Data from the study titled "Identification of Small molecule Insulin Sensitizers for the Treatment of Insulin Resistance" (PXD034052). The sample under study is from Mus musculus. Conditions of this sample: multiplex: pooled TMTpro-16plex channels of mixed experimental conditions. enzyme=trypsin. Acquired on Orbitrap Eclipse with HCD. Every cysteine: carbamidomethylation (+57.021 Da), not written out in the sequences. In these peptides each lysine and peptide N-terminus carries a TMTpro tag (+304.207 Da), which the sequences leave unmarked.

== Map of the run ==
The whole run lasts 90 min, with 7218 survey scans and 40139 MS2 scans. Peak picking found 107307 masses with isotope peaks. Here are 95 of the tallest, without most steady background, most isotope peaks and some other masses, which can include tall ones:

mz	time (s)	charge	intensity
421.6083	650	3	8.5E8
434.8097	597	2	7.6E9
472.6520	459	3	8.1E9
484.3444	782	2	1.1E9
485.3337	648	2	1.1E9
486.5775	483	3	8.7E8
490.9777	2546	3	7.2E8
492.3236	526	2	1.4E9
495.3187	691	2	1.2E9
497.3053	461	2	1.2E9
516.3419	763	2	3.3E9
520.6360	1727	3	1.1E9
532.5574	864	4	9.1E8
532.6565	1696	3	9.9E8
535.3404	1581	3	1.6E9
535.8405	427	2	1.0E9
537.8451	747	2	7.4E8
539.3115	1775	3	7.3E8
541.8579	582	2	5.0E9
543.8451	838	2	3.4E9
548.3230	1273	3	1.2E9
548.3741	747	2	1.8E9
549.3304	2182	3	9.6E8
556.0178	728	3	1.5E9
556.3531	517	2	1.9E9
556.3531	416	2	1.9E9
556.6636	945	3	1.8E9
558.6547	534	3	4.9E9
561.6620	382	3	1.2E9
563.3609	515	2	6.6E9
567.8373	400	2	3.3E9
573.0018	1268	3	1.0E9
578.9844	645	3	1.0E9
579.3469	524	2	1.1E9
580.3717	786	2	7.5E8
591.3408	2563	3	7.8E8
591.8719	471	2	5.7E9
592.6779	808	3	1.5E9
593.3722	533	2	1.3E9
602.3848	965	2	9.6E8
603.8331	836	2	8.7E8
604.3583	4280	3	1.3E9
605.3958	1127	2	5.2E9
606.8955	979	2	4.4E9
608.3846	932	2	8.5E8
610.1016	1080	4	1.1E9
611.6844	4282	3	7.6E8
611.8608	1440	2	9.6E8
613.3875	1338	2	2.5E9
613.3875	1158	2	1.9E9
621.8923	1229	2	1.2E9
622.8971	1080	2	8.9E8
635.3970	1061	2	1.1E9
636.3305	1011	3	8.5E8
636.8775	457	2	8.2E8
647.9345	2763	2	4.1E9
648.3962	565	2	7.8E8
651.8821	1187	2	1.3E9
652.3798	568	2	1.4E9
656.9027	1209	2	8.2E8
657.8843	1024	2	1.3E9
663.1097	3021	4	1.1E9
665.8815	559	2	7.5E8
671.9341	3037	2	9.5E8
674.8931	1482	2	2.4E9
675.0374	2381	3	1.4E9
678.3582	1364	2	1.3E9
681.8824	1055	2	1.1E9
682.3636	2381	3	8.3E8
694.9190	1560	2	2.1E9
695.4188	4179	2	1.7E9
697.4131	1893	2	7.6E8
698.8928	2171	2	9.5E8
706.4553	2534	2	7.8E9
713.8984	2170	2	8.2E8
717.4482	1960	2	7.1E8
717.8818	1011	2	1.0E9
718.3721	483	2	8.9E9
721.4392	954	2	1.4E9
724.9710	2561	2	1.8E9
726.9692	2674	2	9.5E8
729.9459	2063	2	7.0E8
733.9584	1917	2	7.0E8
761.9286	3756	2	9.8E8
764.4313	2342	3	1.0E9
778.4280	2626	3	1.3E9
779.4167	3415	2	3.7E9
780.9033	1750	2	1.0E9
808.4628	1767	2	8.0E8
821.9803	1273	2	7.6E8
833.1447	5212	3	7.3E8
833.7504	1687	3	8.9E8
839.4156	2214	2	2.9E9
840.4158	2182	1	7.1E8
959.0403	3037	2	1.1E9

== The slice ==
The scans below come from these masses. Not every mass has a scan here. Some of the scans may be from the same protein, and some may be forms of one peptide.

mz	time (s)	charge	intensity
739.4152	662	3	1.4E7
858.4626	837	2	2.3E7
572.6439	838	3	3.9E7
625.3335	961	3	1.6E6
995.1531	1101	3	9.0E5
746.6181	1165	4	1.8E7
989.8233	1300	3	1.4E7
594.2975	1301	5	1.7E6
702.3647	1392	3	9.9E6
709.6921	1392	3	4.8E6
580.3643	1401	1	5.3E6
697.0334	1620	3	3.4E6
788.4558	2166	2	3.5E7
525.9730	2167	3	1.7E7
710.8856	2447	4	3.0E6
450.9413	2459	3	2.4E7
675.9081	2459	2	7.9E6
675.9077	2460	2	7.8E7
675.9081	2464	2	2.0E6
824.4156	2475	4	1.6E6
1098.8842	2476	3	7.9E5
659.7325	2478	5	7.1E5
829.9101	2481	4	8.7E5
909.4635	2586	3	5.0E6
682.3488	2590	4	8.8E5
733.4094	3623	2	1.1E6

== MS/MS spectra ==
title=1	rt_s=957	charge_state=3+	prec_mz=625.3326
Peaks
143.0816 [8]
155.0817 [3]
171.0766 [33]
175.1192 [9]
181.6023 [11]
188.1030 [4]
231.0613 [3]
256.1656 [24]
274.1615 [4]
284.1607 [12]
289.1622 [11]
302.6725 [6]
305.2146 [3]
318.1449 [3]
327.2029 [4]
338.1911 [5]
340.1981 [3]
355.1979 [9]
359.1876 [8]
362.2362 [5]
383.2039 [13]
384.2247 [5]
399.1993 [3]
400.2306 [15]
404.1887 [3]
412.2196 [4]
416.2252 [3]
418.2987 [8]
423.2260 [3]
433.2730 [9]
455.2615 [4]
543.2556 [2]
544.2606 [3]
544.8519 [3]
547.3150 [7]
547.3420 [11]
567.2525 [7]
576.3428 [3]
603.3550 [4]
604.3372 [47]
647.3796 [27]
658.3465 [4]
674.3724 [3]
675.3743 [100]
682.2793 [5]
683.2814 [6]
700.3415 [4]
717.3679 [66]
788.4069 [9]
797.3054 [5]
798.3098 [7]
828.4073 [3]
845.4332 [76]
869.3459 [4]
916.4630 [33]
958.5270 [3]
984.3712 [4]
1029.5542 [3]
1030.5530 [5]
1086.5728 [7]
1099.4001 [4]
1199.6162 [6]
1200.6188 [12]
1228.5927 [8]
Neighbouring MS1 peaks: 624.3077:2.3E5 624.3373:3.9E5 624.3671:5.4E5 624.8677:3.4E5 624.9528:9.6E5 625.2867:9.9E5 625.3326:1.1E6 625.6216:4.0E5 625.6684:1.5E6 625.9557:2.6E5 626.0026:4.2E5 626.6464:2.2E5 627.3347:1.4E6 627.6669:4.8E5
Identified fragments:
internal P(+15.99)G-CO 143.08
internal PG 155.08
internal P(+15.99)G 171.08
y1 175.12
internal P(+15.99)GI 284.16
cleaved tag 305.21
internal P(+15.99)GF 318.14
internal AP(+15.99)GI 355.20
y7^2 359.19
b1 362.24
y4-NH3 383.20
y4 400.23
internal P(+15.99)GIAG 412.22
b2 433.27
internal P(+15.99)GFPGA 543.26
b3 547.32
a4 576.34
b4 604.34
a5 647.38
b5-NH3 658.35
b5 675.37
y7-NH3 700.34
y7 717.37
y10 916.46
b8 958.53
y13 1199.62
Rank 1: GANGAP(+15.99)GIAGAP(+15.99)GFPGAR (more likely than not) / GANGAP(+15.99)GIAGAPGFP(+15.99)GAR (less likely)
Positional isomers that this scan does not fully resolve.
Protein: Collagen alpha-1(I) chain (Col1a1, P11087), if the peptide is right

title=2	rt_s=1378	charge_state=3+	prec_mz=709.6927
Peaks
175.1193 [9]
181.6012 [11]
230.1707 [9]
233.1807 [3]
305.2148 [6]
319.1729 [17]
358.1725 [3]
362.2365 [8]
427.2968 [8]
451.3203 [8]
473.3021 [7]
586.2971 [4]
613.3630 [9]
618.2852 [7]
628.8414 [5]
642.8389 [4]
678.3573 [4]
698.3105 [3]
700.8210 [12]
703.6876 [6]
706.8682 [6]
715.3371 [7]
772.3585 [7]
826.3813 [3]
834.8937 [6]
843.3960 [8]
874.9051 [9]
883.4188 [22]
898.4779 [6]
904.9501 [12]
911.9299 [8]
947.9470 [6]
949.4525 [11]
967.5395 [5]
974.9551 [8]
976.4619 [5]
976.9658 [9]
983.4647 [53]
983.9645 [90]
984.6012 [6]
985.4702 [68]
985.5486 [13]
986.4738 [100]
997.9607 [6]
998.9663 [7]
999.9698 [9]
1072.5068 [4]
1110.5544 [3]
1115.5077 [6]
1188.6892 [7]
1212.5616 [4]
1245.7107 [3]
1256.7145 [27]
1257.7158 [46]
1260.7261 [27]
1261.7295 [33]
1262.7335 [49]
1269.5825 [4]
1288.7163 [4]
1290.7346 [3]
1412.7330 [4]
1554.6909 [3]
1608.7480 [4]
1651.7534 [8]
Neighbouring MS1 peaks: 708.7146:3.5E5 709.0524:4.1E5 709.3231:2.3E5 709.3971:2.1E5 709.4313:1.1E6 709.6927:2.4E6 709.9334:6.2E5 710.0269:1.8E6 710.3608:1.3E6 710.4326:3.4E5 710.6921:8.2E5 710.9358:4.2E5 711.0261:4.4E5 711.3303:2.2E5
Identified fragments: none
Rank 1: unassigned

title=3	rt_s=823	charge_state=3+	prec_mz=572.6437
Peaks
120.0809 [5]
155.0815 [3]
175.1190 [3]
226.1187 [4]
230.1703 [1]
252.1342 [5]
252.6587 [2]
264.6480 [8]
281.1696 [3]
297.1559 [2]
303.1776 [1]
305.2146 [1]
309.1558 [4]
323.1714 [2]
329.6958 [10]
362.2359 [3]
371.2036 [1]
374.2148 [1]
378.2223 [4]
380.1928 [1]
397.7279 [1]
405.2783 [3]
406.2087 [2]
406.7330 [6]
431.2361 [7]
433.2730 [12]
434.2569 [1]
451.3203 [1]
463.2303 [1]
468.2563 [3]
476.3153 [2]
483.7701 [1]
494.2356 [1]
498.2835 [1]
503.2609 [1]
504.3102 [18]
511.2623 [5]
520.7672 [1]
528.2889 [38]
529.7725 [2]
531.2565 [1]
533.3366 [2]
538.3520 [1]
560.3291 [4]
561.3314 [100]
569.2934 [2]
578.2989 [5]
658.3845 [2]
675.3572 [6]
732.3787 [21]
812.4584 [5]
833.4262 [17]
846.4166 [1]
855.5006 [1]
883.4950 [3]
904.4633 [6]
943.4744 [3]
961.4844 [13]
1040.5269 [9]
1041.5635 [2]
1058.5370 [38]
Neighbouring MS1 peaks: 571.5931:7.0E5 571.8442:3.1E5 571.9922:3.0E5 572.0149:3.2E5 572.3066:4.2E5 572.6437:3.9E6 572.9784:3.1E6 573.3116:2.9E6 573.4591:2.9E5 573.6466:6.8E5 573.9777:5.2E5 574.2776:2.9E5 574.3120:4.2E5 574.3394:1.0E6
Identified fragments:
Imm-F 120.08
internal GP 155.08
y1 175.12
internal AGP 226.12
internal GPP 252.13
y6^2 264.65
internal AAGP 297.16
y3 303.18
cleaved tag 305.21
internal GPPG 309.16
internal AGPP 323.17
b1 362.24
y4 374.21
a2 405.28
y5 431.24
b2 433.27
a3 476.32
b3 504.31
y6-NH3 511.26
y12-H2O^2 520.77
y6 528.29
y12^2 529.77
internal PGATGF 531.26
a4 533.34
b4 561.33
y13-H2O^2 569.29
y13^2 578.30
b5 658.38
y7 675.36
y8 732.38
b7 812.46
y9 833.43
a8 855.50
b8 883.50
y10 904.46
y11-H2O 943.47
y11 961.48
y12-H2O 1040.53
b10 1041.56
y12 1058.54
Rank 1: GAAGPPGATGFPGAAGR (almost certain)
Protein: Collagen alpha-1(I) chain (Col1a1, P11087)

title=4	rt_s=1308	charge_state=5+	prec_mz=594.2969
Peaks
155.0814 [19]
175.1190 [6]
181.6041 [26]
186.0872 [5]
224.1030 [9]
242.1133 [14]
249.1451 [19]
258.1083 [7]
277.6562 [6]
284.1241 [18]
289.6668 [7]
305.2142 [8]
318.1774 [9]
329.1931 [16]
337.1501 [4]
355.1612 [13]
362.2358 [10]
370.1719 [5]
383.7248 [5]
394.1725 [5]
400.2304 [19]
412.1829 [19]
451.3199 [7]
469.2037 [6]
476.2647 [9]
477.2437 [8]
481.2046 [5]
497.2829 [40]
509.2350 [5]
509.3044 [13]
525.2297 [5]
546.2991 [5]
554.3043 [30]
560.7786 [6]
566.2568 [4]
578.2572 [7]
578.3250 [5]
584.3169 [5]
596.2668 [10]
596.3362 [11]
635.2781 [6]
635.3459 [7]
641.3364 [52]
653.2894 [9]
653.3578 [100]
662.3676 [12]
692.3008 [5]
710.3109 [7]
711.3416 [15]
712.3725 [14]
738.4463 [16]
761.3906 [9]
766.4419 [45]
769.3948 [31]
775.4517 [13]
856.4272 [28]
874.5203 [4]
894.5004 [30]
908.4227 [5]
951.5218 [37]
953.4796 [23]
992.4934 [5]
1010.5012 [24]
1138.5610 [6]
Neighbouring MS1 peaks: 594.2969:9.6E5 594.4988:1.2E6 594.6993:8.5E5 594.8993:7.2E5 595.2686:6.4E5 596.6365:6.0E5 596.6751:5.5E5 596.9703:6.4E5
Identified fragments:
internal GP 155.08
y1 175.12
internal QG 186.09
internal GSP-H2O 224.10
internal GSP 242.11
y5^2 249.15
internal EQ 258.11
y6^2 277.66
internal PGE 284.12
cleaved tag 305.21
y3 329.19
internal PP(+15.99)GS 355.16
b1 362.24
internal QGPS 370.17
y4 400.23
internal PGEQ 412.18
internal PGEQG 469.20
y11^2 477.24
y5 497.28
internal PP(+15.99)GSPG 509.24
b2 509.30
internal PGSPGE 525.23
y6 554.30
y13-H2O^2 560.78
internal PGEQGP 566.26
b3-H2O 578.33
b3 596.34
b4-H2O 635.35
y7 641.34
b4 653.36
y16^2 711.34
y8 712.37
a5 738.45
b5 766.44
y9 769.39
y10 856.43
b6 894.50
b7 951.52
y11 953.48
y12-H2O 992.49
y12 1010.50
y13 1138.56
Rank 1: GFSGLQGPP(+15.99)GSPGSPGEQGPSGASGPAGPR (less likely) / GFSGLQGPPGSP(+15.99)GSPGEQGPSGASGPAGPR (less likely)
Positional isomers that this scan does not fully resolve.
Protein: Collagen alpha-1(I) chain (Col1a1, P11087), if the peptide is right

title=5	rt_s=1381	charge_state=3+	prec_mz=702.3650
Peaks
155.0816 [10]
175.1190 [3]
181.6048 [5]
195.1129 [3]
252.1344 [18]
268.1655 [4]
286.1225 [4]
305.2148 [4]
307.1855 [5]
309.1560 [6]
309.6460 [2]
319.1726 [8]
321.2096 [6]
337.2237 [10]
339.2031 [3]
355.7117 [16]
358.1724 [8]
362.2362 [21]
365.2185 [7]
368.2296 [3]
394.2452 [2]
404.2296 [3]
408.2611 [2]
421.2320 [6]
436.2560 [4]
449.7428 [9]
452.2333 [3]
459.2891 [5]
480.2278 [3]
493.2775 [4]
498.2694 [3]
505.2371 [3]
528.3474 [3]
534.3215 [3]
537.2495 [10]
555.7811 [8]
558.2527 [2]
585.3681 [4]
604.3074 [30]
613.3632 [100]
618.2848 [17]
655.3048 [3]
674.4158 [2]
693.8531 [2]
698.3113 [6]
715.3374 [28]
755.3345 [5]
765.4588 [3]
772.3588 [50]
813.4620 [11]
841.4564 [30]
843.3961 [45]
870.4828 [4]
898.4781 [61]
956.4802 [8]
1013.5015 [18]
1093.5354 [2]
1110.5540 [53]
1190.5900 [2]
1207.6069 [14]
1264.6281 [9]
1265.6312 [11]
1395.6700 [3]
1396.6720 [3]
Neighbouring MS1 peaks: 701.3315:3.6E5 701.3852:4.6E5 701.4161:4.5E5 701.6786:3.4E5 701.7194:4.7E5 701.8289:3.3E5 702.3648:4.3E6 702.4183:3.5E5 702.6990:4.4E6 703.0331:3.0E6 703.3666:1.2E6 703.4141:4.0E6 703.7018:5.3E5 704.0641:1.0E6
Identified fragments:
internal PG 155.08
y1 175.12
internal PP 195.11
internal PPG 252.13
internal PGL 268.17
internal GPM 286.12
cleaved tag 305.21
internal GPPG 309.16
y6^2 309.65
y3 319.17
internal PGLA 339.20
y7^2 358.17
b1 362.24
internal PPGL 365.22
internal PPGLA 436.26
b2 459.29
internal PPGPM 480.23
internal PPGLAG 493.28
y5 505.24
a3 528.35
internal PPGPMG 537.25
y12^2 555.78
a4 585.37
y13^2 604.31
b4 613.36
y6 618.28
y7-NH3 698.31
y7 715.34
y8-NH3 755.33
y8 772.36
a6 813.46
b6 841.46
y9 843.40
a7 870.48
b7 898.48
y10 956.48
y11 1013.50
y12-NH3 1093.54
y12 1110.55
y13-NH3 1190.59
y13 1207.61
y14 1264.63
y14 M+1 1265.63
y15 1395.67
y15 M+1 1396.67
Rank 1: GPPGPMGPPGLAGPP(+15.99)GESGR (highly likely)
Protein: Collagen alpha-1(I) chain (Col1a1, P11087)

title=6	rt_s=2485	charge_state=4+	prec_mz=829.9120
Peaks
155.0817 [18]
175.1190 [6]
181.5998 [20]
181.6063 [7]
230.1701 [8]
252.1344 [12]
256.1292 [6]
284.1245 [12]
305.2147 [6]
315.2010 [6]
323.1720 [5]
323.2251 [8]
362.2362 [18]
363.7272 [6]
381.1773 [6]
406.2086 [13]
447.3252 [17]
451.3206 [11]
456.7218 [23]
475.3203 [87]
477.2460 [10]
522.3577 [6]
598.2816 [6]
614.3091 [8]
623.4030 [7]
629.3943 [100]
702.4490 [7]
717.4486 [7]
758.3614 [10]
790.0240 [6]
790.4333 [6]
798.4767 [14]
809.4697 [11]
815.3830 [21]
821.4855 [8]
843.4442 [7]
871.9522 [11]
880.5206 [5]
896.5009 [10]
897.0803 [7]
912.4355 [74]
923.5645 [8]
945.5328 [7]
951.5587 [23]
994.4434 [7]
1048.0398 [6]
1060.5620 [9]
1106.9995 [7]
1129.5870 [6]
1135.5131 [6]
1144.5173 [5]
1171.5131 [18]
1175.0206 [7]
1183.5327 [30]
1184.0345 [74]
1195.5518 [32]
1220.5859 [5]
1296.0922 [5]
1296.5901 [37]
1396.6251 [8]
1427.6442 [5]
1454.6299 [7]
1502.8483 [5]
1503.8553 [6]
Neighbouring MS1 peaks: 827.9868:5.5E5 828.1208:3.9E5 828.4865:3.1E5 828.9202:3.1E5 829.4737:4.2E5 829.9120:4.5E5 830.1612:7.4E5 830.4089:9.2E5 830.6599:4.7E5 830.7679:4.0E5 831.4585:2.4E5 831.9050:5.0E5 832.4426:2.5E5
Identified fragments:
internal PG 155.08
y1 175.12
internal PGP 252.13
internal PGE 284.12
cleaved tag 305.21
internal PPGA 323.17
b1 362.24
internal PGEP 381.18
internal PGPPG 406.21
a2 447.33
y10^2 456.72
b2 475.32
internal PGPPGA 477.25
y13^2 598.28
y6 614.31
b4 629.39
y8 758.36
y9 815.38
b7 880.52
y10 912.44
a8 923.56
b8 951.56
y25-NH3^2 1175.02
y25^2 1183.53
y25^2 M+1 1184.03
y13 1195.55
y28^2 1296.09
Rank 1: GLPGPPGAPGPQGFQGPPGEPGEPGGSGPMGPR plus a sodium ion in place of a proton (+21.982 Da), site not determined (about even)
Protein: Collagen alpha-1(I) chain (Col1a1, P11087), if the peptide is right

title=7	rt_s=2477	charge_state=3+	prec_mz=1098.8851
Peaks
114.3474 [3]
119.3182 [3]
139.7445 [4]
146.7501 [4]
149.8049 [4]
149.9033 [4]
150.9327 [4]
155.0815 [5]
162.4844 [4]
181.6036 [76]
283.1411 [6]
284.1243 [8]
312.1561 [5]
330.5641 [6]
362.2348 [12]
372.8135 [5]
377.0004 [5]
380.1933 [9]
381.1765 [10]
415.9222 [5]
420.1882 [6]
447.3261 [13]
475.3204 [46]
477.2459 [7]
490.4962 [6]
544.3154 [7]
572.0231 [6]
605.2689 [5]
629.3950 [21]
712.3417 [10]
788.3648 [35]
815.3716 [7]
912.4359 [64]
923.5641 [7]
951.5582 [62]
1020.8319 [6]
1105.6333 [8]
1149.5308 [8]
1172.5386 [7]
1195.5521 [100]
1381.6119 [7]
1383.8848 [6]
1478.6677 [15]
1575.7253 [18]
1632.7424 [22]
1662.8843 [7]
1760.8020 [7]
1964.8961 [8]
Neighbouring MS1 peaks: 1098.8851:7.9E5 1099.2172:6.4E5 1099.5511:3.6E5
Identified fragments:
internal PG 155.08
internal GPQ 283.14
internal PGE 284.12
b1 362.23
internal PGPQ 380.19
internal PPGE 381.18
a2 447.33
b2 475.32
internal PGPPGA 477.25
b4 629.40
y17^2 788.36
y10 912.44
a8 923.56
b8 951.56
b10 1105.63
y25^2 1172.54
y13 1195.55
y15 1381.61
y16 1478.67
y17 1575.73
y18 1632.74
b15 1662.88
y19 1760.80
y21 1964.90
Rank 1: GLPGPPGAPGPQGFQGPPGEPGEPGGSGPMGPR (highly likely)
Protein: Collagen alpha-1(I) chain (Col1a1, P11087)

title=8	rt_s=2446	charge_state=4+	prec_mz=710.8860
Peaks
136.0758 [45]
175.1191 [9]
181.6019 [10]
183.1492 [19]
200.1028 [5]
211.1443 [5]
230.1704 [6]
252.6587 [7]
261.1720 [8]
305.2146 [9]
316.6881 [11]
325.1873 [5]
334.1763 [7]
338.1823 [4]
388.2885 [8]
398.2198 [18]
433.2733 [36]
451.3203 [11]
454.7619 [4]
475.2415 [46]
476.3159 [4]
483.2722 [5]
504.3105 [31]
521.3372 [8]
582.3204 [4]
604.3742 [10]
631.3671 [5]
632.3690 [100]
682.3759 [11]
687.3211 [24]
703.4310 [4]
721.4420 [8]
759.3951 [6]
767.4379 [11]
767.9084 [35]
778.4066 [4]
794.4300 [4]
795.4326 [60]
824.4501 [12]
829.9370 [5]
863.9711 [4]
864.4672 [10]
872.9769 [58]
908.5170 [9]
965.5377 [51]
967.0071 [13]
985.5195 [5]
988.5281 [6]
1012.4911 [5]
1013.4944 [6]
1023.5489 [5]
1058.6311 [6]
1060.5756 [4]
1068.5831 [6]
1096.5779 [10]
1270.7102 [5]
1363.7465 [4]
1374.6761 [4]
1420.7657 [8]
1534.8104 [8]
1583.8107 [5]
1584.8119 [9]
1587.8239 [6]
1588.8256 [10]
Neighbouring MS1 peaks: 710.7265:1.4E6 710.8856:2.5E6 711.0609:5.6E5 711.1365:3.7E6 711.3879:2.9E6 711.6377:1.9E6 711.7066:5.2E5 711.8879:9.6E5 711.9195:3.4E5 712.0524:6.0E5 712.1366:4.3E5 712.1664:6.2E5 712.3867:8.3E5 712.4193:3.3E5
Identified fragments:
Imm-Y 136.08
y1 175.12
internal PI-CO 183.15
internal AQ 200.10
internal PI 211.14
cleaved tag 305.21
internal PIN 325.19
internal YLG 334.18
y2 338.18
b1 433.27
y3 475.24
a2 476.32
b2 504.31
y12^3 582.32
a3 604.37
b3 632.37
y8^2 682.38
y5 687.32
y10-NH3^2 759.40
a4 767.44
y10^2 767.91
b4-NH3 778.41
b4 795.43
y11^2 824.45
y12-H2O^2 863.97
y12-NH3^2 864.47
y12^2 872.98
b5 908.52
b6 965.54
y14^2 967.01
y15^2 1023.55
a7 1068.58
b7 1096.58
y8 1363.75
b10 1420.77
y10 1534.81
Rank 1: QAQYLGMPINGPFKPDHYR (almost certain)
Protein: Adenosylhomocysteinase (Ahcy, P50247)

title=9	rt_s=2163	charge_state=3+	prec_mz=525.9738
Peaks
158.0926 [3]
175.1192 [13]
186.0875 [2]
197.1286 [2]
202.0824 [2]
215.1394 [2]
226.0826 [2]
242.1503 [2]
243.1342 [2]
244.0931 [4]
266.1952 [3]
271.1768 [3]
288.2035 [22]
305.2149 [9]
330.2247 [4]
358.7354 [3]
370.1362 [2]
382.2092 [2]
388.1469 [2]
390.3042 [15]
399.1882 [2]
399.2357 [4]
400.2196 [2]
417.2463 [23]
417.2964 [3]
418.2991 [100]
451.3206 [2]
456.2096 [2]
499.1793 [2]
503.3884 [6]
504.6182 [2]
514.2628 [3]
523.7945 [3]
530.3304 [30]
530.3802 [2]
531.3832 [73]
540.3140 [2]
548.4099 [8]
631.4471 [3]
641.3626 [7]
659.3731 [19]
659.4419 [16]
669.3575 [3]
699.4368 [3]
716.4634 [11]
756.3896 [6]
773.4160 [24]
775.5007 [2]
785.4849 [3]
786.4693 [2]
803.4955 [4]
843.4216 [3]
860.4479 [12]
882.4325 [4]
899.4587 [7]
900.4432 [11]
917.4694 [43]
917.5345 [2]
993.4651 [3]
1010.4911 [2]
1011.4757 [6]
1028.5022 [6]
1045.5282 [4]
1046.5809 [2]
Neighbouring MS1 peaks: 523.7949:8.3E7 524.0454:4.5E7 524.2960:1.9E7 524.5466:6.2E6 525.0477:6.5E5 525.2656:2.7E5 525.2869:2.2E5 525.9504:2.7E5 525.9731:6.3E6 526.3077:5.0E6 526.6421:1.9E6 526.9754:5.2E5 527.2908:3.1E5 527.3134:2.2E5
Identified fragments:
y1-NH3 158.09
y1 175.12
internal QG 186.09
internal SN 202.08
internal EI-CO 215.14
internal NE-H2O 226.08
internal LQ 242.15
internal EI 243.13
internal NE 244.09
y2-NH3 271.18
y2 288.20
cleaved tag 305.21
internal GSNE 388.15
a1 390.30
y3-H2O 399.24
y3-NH3 400.22
y3 417.25
b1 418.30
a2 503.39
y9-H2O^2 514.26
y4 530.33
b2 531.38
a3 631.45
y5-H2O 641.36
y5 659.37
b3 659.44
b4-NH3 699.44
b4 716.46
y6-NH3 756.39
y6 773.42
a5 775.50
b5-H2O 785.48
b5-NH3 786.47
b5 803.50
y7-NH3 843.42
y7 860.45
y8-H2O 899.46
y8-NH3 900.44
y8 917.47
b6 917.53
y9-NH3 1028.50
y9 1045.53
b7 1046.58
Rank 1: LLQGSNEIELR (almost certain)
Protein: Collagen alpha-1(I) chain (Col1a1, P11087)

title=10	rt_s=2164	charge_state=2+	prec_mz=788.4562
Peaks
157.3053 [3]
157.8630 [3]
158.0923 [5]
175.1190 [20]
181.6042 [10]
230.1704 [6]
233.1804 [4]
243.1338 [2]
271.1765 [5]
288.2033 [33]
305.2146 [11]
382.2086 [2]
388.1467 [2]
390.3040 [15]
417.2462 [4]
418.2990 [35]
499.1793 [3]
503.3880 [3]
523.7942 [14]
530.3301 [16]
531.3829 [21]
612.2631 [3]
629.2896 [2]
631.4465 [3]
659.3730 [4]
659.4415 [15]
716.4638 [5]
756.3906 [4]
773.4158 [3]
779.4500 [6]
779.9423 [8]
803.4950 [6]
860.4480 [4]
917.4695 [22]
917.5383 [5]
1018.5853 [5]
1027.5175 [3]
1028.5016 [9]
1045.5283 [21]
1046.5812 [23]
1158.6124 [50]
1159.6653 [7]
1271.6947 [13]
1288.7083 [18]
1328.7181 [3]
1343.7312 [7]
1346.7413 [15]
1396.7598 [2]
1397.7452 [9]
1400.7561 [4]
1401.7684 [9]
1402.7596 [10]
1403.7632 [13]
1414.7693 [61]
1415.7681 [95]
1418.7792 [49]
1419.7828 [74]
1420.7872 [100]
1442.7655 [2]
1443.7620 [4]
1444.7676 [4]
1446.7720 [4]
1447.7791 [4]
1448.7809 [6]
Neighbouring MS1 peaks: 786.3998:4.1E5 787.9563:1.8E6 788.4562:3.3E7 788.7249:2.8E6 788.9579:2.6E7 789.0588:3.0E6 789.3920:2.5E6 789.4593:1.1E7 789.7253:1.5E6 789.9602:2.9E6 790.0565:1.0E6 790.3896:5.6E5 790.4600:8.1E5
Same neutral mass as scan 9, at another charge and at about the same time. Recurring here: scan 9's y2, y3, y4, y5, y6, y7, y8 and y9.
Identified fragments:
y1-NH3 158.09
y1 175.12
internal EI 243.13
y2-NH3 271.18
y2 288.20
cleaved tag 305.21
internal GSNE 388.15
a1 390.30
y3 417.25
b1 418.30
a2 503.39
y4 530.33
b2 531.38
a3 631.45
y5 659.37
b3 659.44
b4 716.46
y6-NH3 756.39
y6 773.42
parent-H2O^2 779.45
parent-NH3^2 779.94
b5 803.50
y7 860.45
y8 917.47
b6 917.54
a7 1018.59
y9-H2O 1027.52
y9-NH3 1028.50
y9 1045.53
b7 1046.58
y10 1158.61
b8 1159.67
b9 1288.71
Rank 1: LLQGSNEIELR (almost certain)
Protein: Collagen alpha-1(I) chain (Col1a1, P11087)

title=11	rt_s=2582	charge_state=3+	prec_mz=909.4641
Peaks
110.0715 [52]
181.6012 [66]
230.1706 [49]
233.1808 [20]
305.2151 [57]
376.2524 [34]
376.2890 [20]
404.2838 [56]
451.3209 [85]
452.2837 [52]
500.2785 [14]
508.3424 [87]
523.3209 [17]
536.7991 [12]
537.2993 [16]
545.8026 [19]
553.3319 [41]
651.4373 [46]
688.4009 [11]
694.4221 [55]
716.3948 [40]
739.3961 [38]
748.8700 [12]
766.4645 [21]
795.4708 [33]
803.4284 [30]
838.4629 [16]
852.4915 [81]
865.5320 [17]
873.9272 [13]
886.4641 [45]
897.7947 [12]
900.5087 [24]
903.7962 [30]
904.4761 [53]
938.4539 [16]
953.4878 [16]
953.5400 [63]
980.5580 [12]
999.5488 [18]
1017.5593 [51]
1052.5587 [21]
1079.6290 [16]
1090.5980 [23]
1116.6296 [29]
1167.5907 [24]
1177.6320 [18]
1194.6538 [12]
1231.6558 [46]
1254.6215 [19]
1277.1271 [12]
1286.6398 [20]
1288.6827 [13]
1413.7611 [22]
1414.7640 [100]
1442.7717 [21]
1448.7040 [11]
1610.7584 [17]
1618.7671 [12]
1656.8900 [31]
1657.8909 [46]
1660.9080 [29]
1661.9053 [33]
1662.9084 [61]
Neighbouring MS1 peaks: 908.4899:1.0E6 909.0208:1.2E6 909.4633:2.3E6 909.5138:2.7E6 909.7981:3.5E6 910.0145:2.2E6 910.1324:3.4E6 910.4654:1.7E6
Identified fragments:
Imm-H 110.07
cleaved tag 305.22
y1 451.32
b1 452.28
y2 508.34
y7-H2O^2 536.80
y7-H2O^2 M+1 537.30
y7^2 545.80
b2 553.33
a3 688.40
y3 694.42
b3 716.39
y4 795.47
b4 803.43
y5 852.49
b5-H2O 886.46
parent-NH3^3 903.80
b5 904.48
y6 953.54
b6-H2O 999.55
b6 1017.56
y7 1090.60
b7 1116.63
y8 1177.63
b8 1231.66
b9 1288.68
b10 1448.70
y12 1610.76
b12-H2O 1618.77
Rank 1: FTYSTLVDGCTSHTGTWGK (almost certain)
Protein: Collagen alpha-1(I) chain (Col1a1, P11087)

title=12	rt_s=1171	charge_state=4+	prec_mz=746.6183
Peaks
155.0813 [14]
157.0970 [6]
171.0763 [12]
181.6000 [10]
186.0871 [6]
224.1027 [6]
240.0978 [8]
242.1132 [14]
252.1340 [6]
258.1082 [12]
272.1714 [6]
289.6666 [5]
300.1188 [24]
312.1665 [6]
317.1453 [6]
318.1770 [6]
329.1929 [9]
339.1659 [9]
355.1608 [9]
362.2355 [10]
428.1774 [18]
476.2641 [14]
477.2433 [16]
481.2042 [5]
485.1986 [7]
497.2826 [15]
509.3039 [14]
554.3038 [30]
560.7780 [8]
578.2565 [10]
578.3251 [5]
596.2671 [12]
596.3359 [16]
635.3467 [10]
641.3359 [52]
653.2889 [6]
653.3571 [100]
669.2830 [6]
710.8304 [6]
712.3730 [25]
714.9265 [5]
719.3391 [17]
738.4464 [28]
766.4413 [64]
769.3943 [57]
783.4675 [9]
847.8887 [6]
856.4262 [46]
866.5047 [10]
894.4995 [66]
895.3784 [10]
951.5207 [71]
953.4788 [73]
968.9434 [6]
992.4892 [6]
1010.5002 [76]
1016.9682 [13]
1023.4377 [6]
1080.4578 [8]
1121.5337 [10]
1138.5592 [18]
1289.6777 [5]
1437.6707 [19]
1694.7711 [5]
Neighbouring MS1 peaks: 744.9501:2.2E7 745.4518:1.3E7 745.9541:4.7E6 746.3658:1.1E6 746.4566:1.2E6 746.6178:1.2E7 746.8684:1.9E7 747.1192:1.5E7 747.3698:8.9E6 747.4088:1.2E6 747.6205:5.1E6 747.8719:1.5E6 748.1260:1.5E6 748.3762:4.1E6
Identified fragments:
internal GP 155.08
internal P(+15.99)G 171.08
internal QG 186.09
internal PGS-H2O 224.10
internal EQ-H2O 240.10
internal PGS 242.11
internal GPP 252.13
internal EQ 258.11
y2 272.17
internal P(+15.99)GE 300.12
y3-NH3 312.17
y3 329.19
internal PPGS 339.17
internal PGSP(+15.99) 355.16
b1 362.24
internal P(+15.99)GEQ 428.18
y11^2 477.24
internal P(+15.99)GEQG 485.20
y5 497.28
b2 509.30
y6 554.30
y13-H2O^2 560.78
b3-H2O 578.33
b3 596.34
b4-H2O 635.35
y7 641.34
b4 653.36
y16-NH3^2 710.83
y8 712.37
y16^2 719.34
a5 738.45
b5 766.44
y9 769.39
y19^2 847.89
y10 856.43
a6 866.50
b6 894.50
b7 951.52
y11 953.48
y12-H2O 992.49
y12 1010.50
y23^2 1016.97
y13-NH3 1121.53
y13 1138.56
b11 1289.68
y16 1437.67
y19 1694.77
Rank 1: GFSGLQGPPGSP(+15.99)GSP(+15.99)GEQGPSGASGPAGPR (more likely than not)
Protein: Collagen alpha-1(I) chain (Col1a1, P11087), if the peptide is right

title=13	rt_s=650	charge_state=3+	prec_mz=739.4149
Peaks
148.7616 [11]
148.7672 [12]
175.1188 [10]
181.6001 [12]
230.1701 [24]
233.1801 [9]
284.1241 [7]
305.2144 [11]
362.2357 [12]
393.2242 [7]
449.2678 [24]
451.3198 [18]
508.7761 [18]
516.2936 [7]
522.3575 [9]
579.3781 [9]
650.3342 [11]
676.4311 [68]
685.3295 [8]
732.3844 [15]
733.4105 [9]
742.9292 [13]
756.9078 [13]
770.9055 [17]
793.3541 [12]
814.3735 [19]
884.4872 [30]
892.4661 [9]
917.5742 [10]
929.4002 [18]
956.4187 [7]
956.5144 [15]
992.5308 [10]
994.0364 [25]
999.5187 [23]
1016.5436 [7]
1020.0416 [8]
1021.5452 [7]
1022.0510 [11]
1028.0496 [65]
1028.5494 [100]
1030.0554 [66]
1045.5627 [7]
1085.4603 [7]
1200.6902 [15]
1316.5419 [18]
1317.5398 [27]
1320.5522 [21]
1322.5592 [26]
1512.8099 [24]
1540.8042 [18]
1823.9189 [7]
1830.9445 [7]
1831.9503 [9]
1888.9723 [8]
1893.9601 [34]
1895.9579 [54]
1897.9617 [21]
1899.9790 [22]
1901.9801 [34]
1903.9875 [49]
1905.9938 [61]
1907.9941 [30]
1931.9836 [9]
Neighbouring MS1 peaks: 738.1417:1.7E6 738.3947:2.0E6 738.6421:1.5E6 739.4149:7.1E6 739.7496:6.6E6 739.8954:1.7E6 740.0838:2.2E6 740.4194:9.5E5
Identified fragments:
internal PGE 284.12
cleaved tag 305.21
b1 362.24
b2 449.27
y1 451.32
b8^2 508.78
y2 522.36
y3 579.38
b11^2 650.33
y4 676.43
b5 732.38
parent-H2O^3 733.41
y13^2 742.93
b14^2 770.91
y16^2 884.49
y7 917.57
b8-NH3 999.52
b8 1016.54
y10 1200.69
a14 1512.81
b14 1540.80
Rank 1: GSPGEAGRPGEAGLPGAK (almost certain)
Protein: Collagen alpha-1(I) chain (Col1a1, P11087)
Another precursor seems to contribute: EDDEYEAFR [z=2] - y1 175.12, y3 393.22, y5 685.33, b4 793.35, y6 814.37, y7 929.40, b5 956.42, b6 1085.46

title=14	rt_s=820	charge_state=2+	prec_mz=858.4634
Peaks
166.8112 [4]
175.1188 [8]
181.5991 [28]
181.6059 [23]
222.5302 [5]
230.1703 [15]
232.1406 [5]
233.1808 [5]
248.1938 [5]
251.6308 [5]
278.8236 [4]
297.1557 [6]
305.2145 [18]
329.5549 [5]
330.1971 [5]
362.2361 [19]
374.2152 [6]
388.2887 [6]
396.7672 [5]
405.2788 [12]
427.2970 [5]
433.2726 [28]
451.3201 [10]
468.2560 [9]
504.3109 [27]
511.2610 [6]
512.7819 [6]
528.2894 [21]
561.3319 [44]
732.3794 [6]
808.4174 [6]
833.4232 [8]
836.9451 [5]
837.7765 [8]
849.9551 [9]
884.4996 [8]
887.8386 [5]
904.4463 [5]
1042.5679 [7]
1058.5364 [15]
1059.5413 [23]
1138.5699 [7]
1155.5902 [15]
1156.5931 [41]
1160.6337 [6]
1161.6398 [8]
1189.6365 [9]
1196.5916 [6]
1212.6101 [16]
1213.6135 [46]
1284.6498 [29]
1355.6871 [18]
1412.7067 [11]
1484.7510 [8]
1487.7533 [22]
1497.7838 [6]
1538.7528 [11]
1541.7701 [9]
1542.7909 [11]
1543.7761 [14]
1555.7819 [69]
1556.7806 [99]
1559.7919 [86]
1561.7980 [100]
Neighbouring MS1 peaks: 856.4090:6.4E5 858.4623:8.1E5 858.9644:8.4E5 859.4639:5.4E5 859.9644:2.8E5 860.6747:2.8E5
Same neutral mass as scan 3, in a different charge state and at about the same time. The peaks in common include that scan's b3, b4, y1, y4, y6, y8, y9 and y12.
Identified fragments:
y1 175.12
y2 232.14
internal AAGP 297.16
cleaved tag 305.21
b1 362.24
y4 374.22
a2 405.28
b2 433.27
b3 504.31
y6-NH3 511.26
y6 528.29
b4 561.33
y8 732.38
y9 833.42
parent-NH3^2 849.96
y12 1058.54
y13-NH3 1138.57
y13 1155.59
y14 1212.61
Rank 1: GAAGPPGATGFPGAAGR (almost certain)
Protein: Collagen alpha-1(I) chain (Col1a1, P11087)

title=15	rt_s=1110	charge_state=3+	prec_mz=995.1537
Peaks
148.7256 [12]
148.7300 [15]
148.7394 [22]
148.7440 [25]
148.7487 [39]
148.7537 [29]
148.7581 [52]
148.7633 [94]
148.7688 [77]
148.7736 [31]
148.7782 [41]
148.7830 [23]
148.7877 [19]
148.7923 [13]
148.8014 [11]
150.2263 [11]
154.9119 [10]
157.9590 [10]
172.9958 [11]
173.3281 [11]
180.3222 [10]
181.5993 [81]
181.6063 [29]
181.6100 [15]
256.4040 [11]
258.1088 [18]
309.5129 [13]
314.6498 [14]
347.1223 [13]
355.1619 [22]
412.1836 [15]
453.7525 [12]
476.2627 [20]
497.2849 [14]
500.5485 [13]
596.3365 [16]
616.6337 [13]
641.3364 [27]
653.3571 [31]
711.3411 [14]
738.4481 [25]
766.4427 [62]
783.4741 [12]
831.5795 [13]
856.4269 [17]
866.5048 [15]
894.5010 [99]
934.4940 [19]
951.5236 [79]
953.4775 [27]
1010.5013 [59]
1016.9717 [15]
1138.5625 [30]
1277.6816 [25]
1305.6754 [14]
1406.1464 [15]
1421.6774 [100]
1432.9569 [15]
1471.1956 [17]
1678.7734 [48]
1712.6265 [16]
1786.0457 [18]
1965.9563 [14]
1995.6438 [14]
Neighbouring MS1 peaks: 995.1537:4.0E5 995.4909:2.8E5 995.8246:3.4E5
Identified fragments:
internal P(+15.99)GS 258.11
internal PP(+15.99)GS 355.16
internal PGEQ 412.18
y5 497.28
b3 596.34
y7 641.34
b4 653.36
y16^2 711.34
a5 738.45
b5 766.44
y10 856.43
a6 866.50
b6 894.50
b7-NH3 934.49
b7 951.52
y11 953.48
y12 1010.50
y23^2 1016.97
y13 1138.56
a11 1277.68
b11 1305.68
y16 1421.68
y19 1678.77
Rank 1: GFSGLQGPP(+15.99)GSP(+15.99)GSPGEQGPSGASGPAGPR (less likely)
Protein: Collagen alpha-1(I) chain (Col1a1, P11087), if the peptide is right

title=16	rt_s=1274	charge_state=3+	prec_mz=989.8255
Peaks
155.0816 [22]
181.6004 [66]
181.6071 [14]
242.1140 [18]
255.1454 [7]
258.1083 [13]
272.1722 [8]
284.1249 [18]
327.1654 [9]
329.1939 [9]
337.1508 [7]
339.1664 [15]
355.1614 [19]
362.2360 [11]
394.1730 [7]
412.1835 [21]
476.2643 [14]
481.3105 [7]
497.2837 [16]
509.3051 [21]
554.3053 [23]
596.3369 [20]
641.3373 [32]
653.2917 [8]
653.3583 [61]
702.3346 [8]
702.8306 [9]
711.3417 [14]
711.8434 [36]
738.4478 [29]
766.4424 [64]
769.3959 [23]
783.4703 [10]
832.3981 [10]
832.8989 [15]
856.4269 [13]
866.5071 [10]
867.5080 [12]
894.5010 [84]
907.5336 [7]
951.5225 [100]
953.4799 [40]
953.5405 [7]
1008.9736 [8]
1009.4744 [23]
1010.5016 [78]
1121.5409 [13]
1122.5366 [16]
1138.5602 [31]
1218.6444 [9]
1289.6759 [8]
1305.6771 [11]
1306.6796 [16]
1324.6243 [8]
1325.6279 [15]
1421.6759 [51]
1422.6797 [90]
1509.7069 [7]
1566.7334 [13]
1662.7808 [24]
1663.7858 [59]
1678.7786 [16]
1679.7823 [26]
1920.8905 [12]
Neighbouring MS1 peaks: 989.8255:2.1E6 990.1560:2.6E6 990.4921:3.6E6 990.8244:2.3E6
Identified fragments:
internal GP 155.08
internal GSP 242.11
y2-NH3 255.15
internal EQ 258.11
y2 272.17
internal PGE 284.12
y3 329.19
internal PGSP 339.17
internal PP(+15.99)GS 355.16
b1 362.24
internal PGEQ 412.18
a2 481.31
y5 497.28
b2 509.31
y6 554.31
b3 596.34
y7 641.34
b4 653.36
y16-H2O^2 702.33
y16-NH3^2 702.83
y16^2 711.34
a5 738.45
b5 766.44
y9 769.40
y10 856.43
a6 866.51
a6 M+1 867.51
b6 894.50
b7 951.52
y11 953.48
y23^2 1008.97
y12 1010.50
y13-NH3 1121.54
y13-NH3 M+1 1122.54
y13 1138.56
b10 1218.64
b11 1305.68
b11 M+1 1306.68
y15 1324.62
y16 1421.68
y19 1662.78
Rank 1: GFSGLQGPP(+15.99)GSPGSPGEQGPSGASGPAGPR (more likely than not)
Protein: Collagen alpha-1(I) chain (Col1a1, P11087), if the peptide is right

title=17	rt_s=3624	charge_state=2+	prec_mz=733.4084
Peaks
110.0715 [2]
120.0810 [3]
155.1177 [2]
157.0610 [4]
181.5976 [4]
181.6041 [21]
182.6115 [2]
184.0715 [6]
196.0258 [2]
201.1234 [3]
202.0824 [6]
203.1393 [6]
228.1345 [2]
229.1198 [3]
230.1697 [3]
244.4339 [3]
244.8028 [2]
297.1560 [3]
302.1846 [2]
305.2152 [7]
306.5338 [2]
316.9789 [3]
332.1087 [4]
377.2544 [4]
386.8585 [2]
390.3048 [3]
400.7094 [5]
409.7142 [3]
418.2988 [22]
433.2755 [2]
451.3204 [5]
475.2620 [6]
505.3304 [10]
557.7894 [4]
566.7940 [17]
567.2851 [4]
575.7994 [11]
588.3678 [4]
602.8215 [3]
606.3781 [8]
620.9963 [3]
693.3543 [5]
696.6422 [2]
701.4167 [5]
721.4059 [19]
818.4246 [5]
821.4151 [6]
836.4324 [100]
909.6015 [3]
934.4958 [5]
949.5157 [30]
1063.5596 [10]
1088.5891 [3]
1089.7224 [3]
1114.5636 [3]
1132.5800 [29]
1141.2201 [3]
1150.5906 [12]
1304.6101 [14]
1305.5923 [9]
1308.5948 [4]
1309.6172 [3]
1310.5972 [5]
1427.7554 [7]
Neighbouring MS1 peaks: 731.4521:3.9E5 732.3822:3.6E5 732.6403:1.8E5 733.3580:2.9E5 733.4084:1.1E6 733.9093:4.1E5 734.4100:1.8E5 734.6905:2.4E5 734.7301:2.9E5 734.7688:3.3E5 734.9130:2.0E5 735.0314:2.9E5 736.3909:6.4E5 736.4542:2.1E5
Identified fragments:
internal NS-H2O 184.07
internal SL 201.12
internal NS 202.08
y2 203.14
internal LN 228.13
internal DL 229.12
cleaved tag 305.22
internal TDD 332.11
a1 390.30
b1 418.30
b2 505.33
b3-H2O 588.37
b3 606.38
b4 721.41
b5-H2O 818.42
b5 836.43
b6 949.52
b7 1063.56
b8-H2O 1132.58
b8 1150.59
Rank 1: LSTDDLNSLIA (almost certain)
Protein: MICOS complex subunit Mic60 (Immt, Q8CAQ8)

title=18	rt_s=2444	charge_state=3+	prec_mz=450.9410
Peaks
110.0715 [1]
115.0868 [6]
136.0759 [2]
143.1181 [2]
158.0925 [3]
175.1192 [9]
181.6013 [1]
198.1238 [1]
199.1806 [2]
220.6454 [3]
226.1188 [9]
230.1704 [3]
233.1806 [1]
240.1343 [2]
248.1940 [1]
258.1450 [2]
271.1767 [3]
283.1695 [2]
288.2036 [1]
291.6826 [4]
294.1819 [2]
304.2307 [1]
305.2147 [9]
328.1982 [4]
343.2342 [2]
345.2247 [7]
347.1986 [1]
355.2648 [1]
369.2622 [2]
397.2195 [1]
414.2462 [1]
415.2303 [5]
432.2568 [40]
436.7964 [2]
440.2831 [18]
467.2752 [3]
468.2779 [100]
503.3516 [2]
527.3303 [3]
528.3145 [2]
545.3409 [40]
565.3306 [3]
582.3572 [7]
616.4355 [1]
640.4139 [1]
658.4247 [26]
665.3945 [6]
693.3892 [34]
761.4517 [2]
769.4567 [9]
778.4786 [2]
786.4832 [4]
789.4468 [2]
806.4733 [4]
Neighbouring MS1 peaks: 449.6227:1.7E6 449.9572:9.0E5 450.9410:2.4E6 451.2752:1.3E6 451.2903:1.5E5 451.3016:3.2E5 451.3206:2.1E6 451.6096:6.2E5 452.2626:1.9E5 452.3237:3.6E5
Identified fragments:
Imm-Y 136.08
y1-NH3 158.09
y1 175.12
internal PQ-CO 198.12
internal PQ 226.12
internal LSG-H2O 240.13
internal LSG 258.15
y2-NH3 271.18
y2 288.20
cleaved tag 305.21
y3-NH3 328.20
y3 345.22
y4-H2O 414.25
y4-NH3 415.23
y4 432.26
a1 440.28
b1 468.28
y5-H2O 527.33
y5-NH3 528.31
y5 545.34
b2 565.33
y6-H2O 640.41
y6 658.42
a3 665.39
b3 693.39
y7-NH3 769.46
a4 778.48
y7 786.48
b4-NH3 789.45
b4 806.47
Rank 1: YPQLLSGIR (almost certain)
Protein: Adenosylhomocysteinase (Ahcy, P50247)

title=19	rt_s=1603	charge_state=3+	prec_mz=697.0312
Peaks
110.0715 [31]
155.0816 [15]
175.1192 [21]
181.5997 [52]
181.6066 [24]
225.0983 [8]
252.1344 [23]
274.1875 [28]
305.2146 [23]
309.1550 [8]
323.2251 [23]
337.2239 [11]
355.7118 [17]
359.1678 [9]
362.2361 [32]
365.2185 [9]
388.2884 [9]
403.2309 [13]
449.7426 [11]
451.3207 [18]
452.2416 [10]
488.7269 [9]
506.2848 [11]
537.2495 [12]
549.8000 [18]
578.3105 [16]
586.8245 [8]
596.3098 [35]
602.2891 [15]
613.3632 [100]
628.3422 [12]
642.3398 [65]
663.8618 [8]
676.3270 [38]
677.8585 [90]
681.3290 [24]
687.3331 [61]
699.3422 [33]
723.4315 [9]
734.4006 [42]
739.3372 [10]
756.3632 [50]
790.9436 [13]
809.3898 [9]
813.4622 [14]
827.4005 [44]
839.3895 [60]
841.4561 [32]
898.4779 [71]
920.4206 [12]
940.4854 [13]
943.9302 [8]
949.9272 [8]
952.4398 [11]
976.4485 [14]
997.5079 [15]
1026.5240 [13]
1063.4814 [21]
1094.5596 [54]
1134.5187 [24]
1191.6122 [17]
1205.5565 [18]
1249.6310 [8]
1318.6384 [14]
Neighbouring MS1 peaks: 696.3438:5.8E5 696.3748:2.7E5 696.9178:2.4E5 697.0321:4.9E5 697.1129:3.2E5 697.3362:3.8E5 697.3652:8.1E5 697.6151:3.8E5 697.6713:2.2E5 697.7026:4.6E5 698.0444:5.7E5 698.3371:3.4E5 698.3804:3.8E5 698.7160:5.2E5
Against scan 5, the neutral mass is about 16.00 Da lighter. Shared peaks include scan 5's b1, b4, b6, b7 and y1. Shifted by that mass: scan 5's y6 to 602.29, y7 to 699.34, y8 to 756.36, y9 to 827.40, y10 to 940.49.
Identified fragments:
y1 175.12
internal PPG 252.13
cleaved tag 305.21
internal GPPG 309.16
b1 362.24
internal PPGL 365.22
internal PPGPMG 537.25
y13^2 596.31
y6 602.29
b4 613.36
y7-H2O 681.33
y7 699.34
y8-NH3 739.34
y8 756.36
y9-H2O 809.39
a6 813.46
y9 827.40
b6 841.46
b7 898.48
y10 940.49
y11 997.51
y12 1094.56
y13 1191.61
Rank 1: GPPGPMGPPGLAGPPGESGR (almost certain)
Protein: Collagen alpha-1(I) chain (Col1a1, P11087)

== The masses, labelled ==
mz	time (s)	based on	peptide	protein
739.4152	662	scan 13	GSPGEAGRPGEAGLPGAK	Col1a1
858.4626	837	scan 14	GAAGPPGATGFPGAAGR	Col1a1
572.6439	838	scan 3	GAAGPPGATGFPGAAGR	Col1a1
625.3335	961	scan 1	GANGAP(+15.99)GIAGAP(+15.99)GFPGAR (uncertain)	Col1a1, if the peptide is right
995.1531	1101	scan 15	GFSGLQGPP(+15.99)GSP(+15.99)GSPGEQGPSGASGPAGPR (only a guess)	Col1a1, if the peptide is right
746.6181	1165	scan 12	GFSGLQGPPGSP(+15.99)GSP(+15.99)GEQGPSGASGPAGPR (uncertain)	Col1a1, if the peptide is right
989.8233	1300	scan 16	GFSGLQGPP(+15.99)GSPGSPGEQGPSGASGPAGPR (uncertain)	Col1a1, if the peptide is right
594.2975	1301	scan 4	GFSGLQGPP(+15.99)GSPGSPGEQGPSGASGPAGPR (only a guess)	Col1a1, if the peptide is right
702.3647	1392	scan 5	GPPGPMGPPGLAGPP(+15.99)GESGR	Col1a1
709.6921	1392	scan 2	not assigned	-
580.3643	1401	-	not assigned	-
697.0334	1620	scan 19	GPPGPMGPPGLAGPPGESGR	Col1a1
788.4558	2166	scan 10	LLQGSNEIELR	Col1a1
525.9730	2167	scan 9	LLQGSNEIELR	Col1a1
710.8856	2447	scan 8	QAQYLGMPINGPFKPDHYR	Ahcy
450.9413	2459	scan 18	YPQLLSGIR	Ahcy
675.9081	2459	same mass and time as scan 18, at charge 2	YPQLLSGIR	Ahcy
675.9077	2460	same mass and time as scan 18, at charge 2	YPQLLSGIR	Ahcy
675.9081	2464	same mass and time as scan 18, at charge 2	YPQLLSGIR	Ahcy
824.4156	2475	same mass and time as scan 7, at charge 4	GLPGPPGAPGPQGFQGPPGEPGEPGGSGPMGPR	Col1a1
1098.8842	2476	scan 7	GLPGPPGAPGPQGFQGPPGEPGEPGGSGPMGPR	Col1a1
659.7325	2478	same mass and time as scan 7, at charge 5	GLPGPPGAPGPQGFQGPPGEPGEPGGSGPMGPR	Col1a1
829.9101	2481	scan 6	GLPGPPGAPGPQGFQGPPGEPGEPGGSGPMGPR, carrying a sodium ion in place of a proton (+21.982 Da) at an undetermined site (only a guess)	Col1a1, if the peptide is right
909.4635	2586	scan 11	FTYSTLVDGCTSHTGTWGK	Col1a1
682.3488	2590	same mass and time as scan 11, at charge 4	FTYSTLVDGCTSHTGTWGK	Col1a1
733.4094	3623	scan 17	LSTDDLNSLIA	Immt

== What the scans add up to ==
- Scans 3, 5, 7, 9, 10, 11, 13, 14 and 19: 6 peptides of Collagen alpha-1(I) chain (Col1a1, P11087). These scans cover residues 177-209, 510-527, 855-871, 984-1003, 1378-1388 and 1395-1413 of its 1453 residues. Scans 1, 4, 6, 12, 15 and 16 may belong here too.
- Scans 8 and 18: 2 peptides of Adenosylhomocysteinase (Ahcy, P50247). These scans cover residues 143-151 and 413-431 of its 432 residues.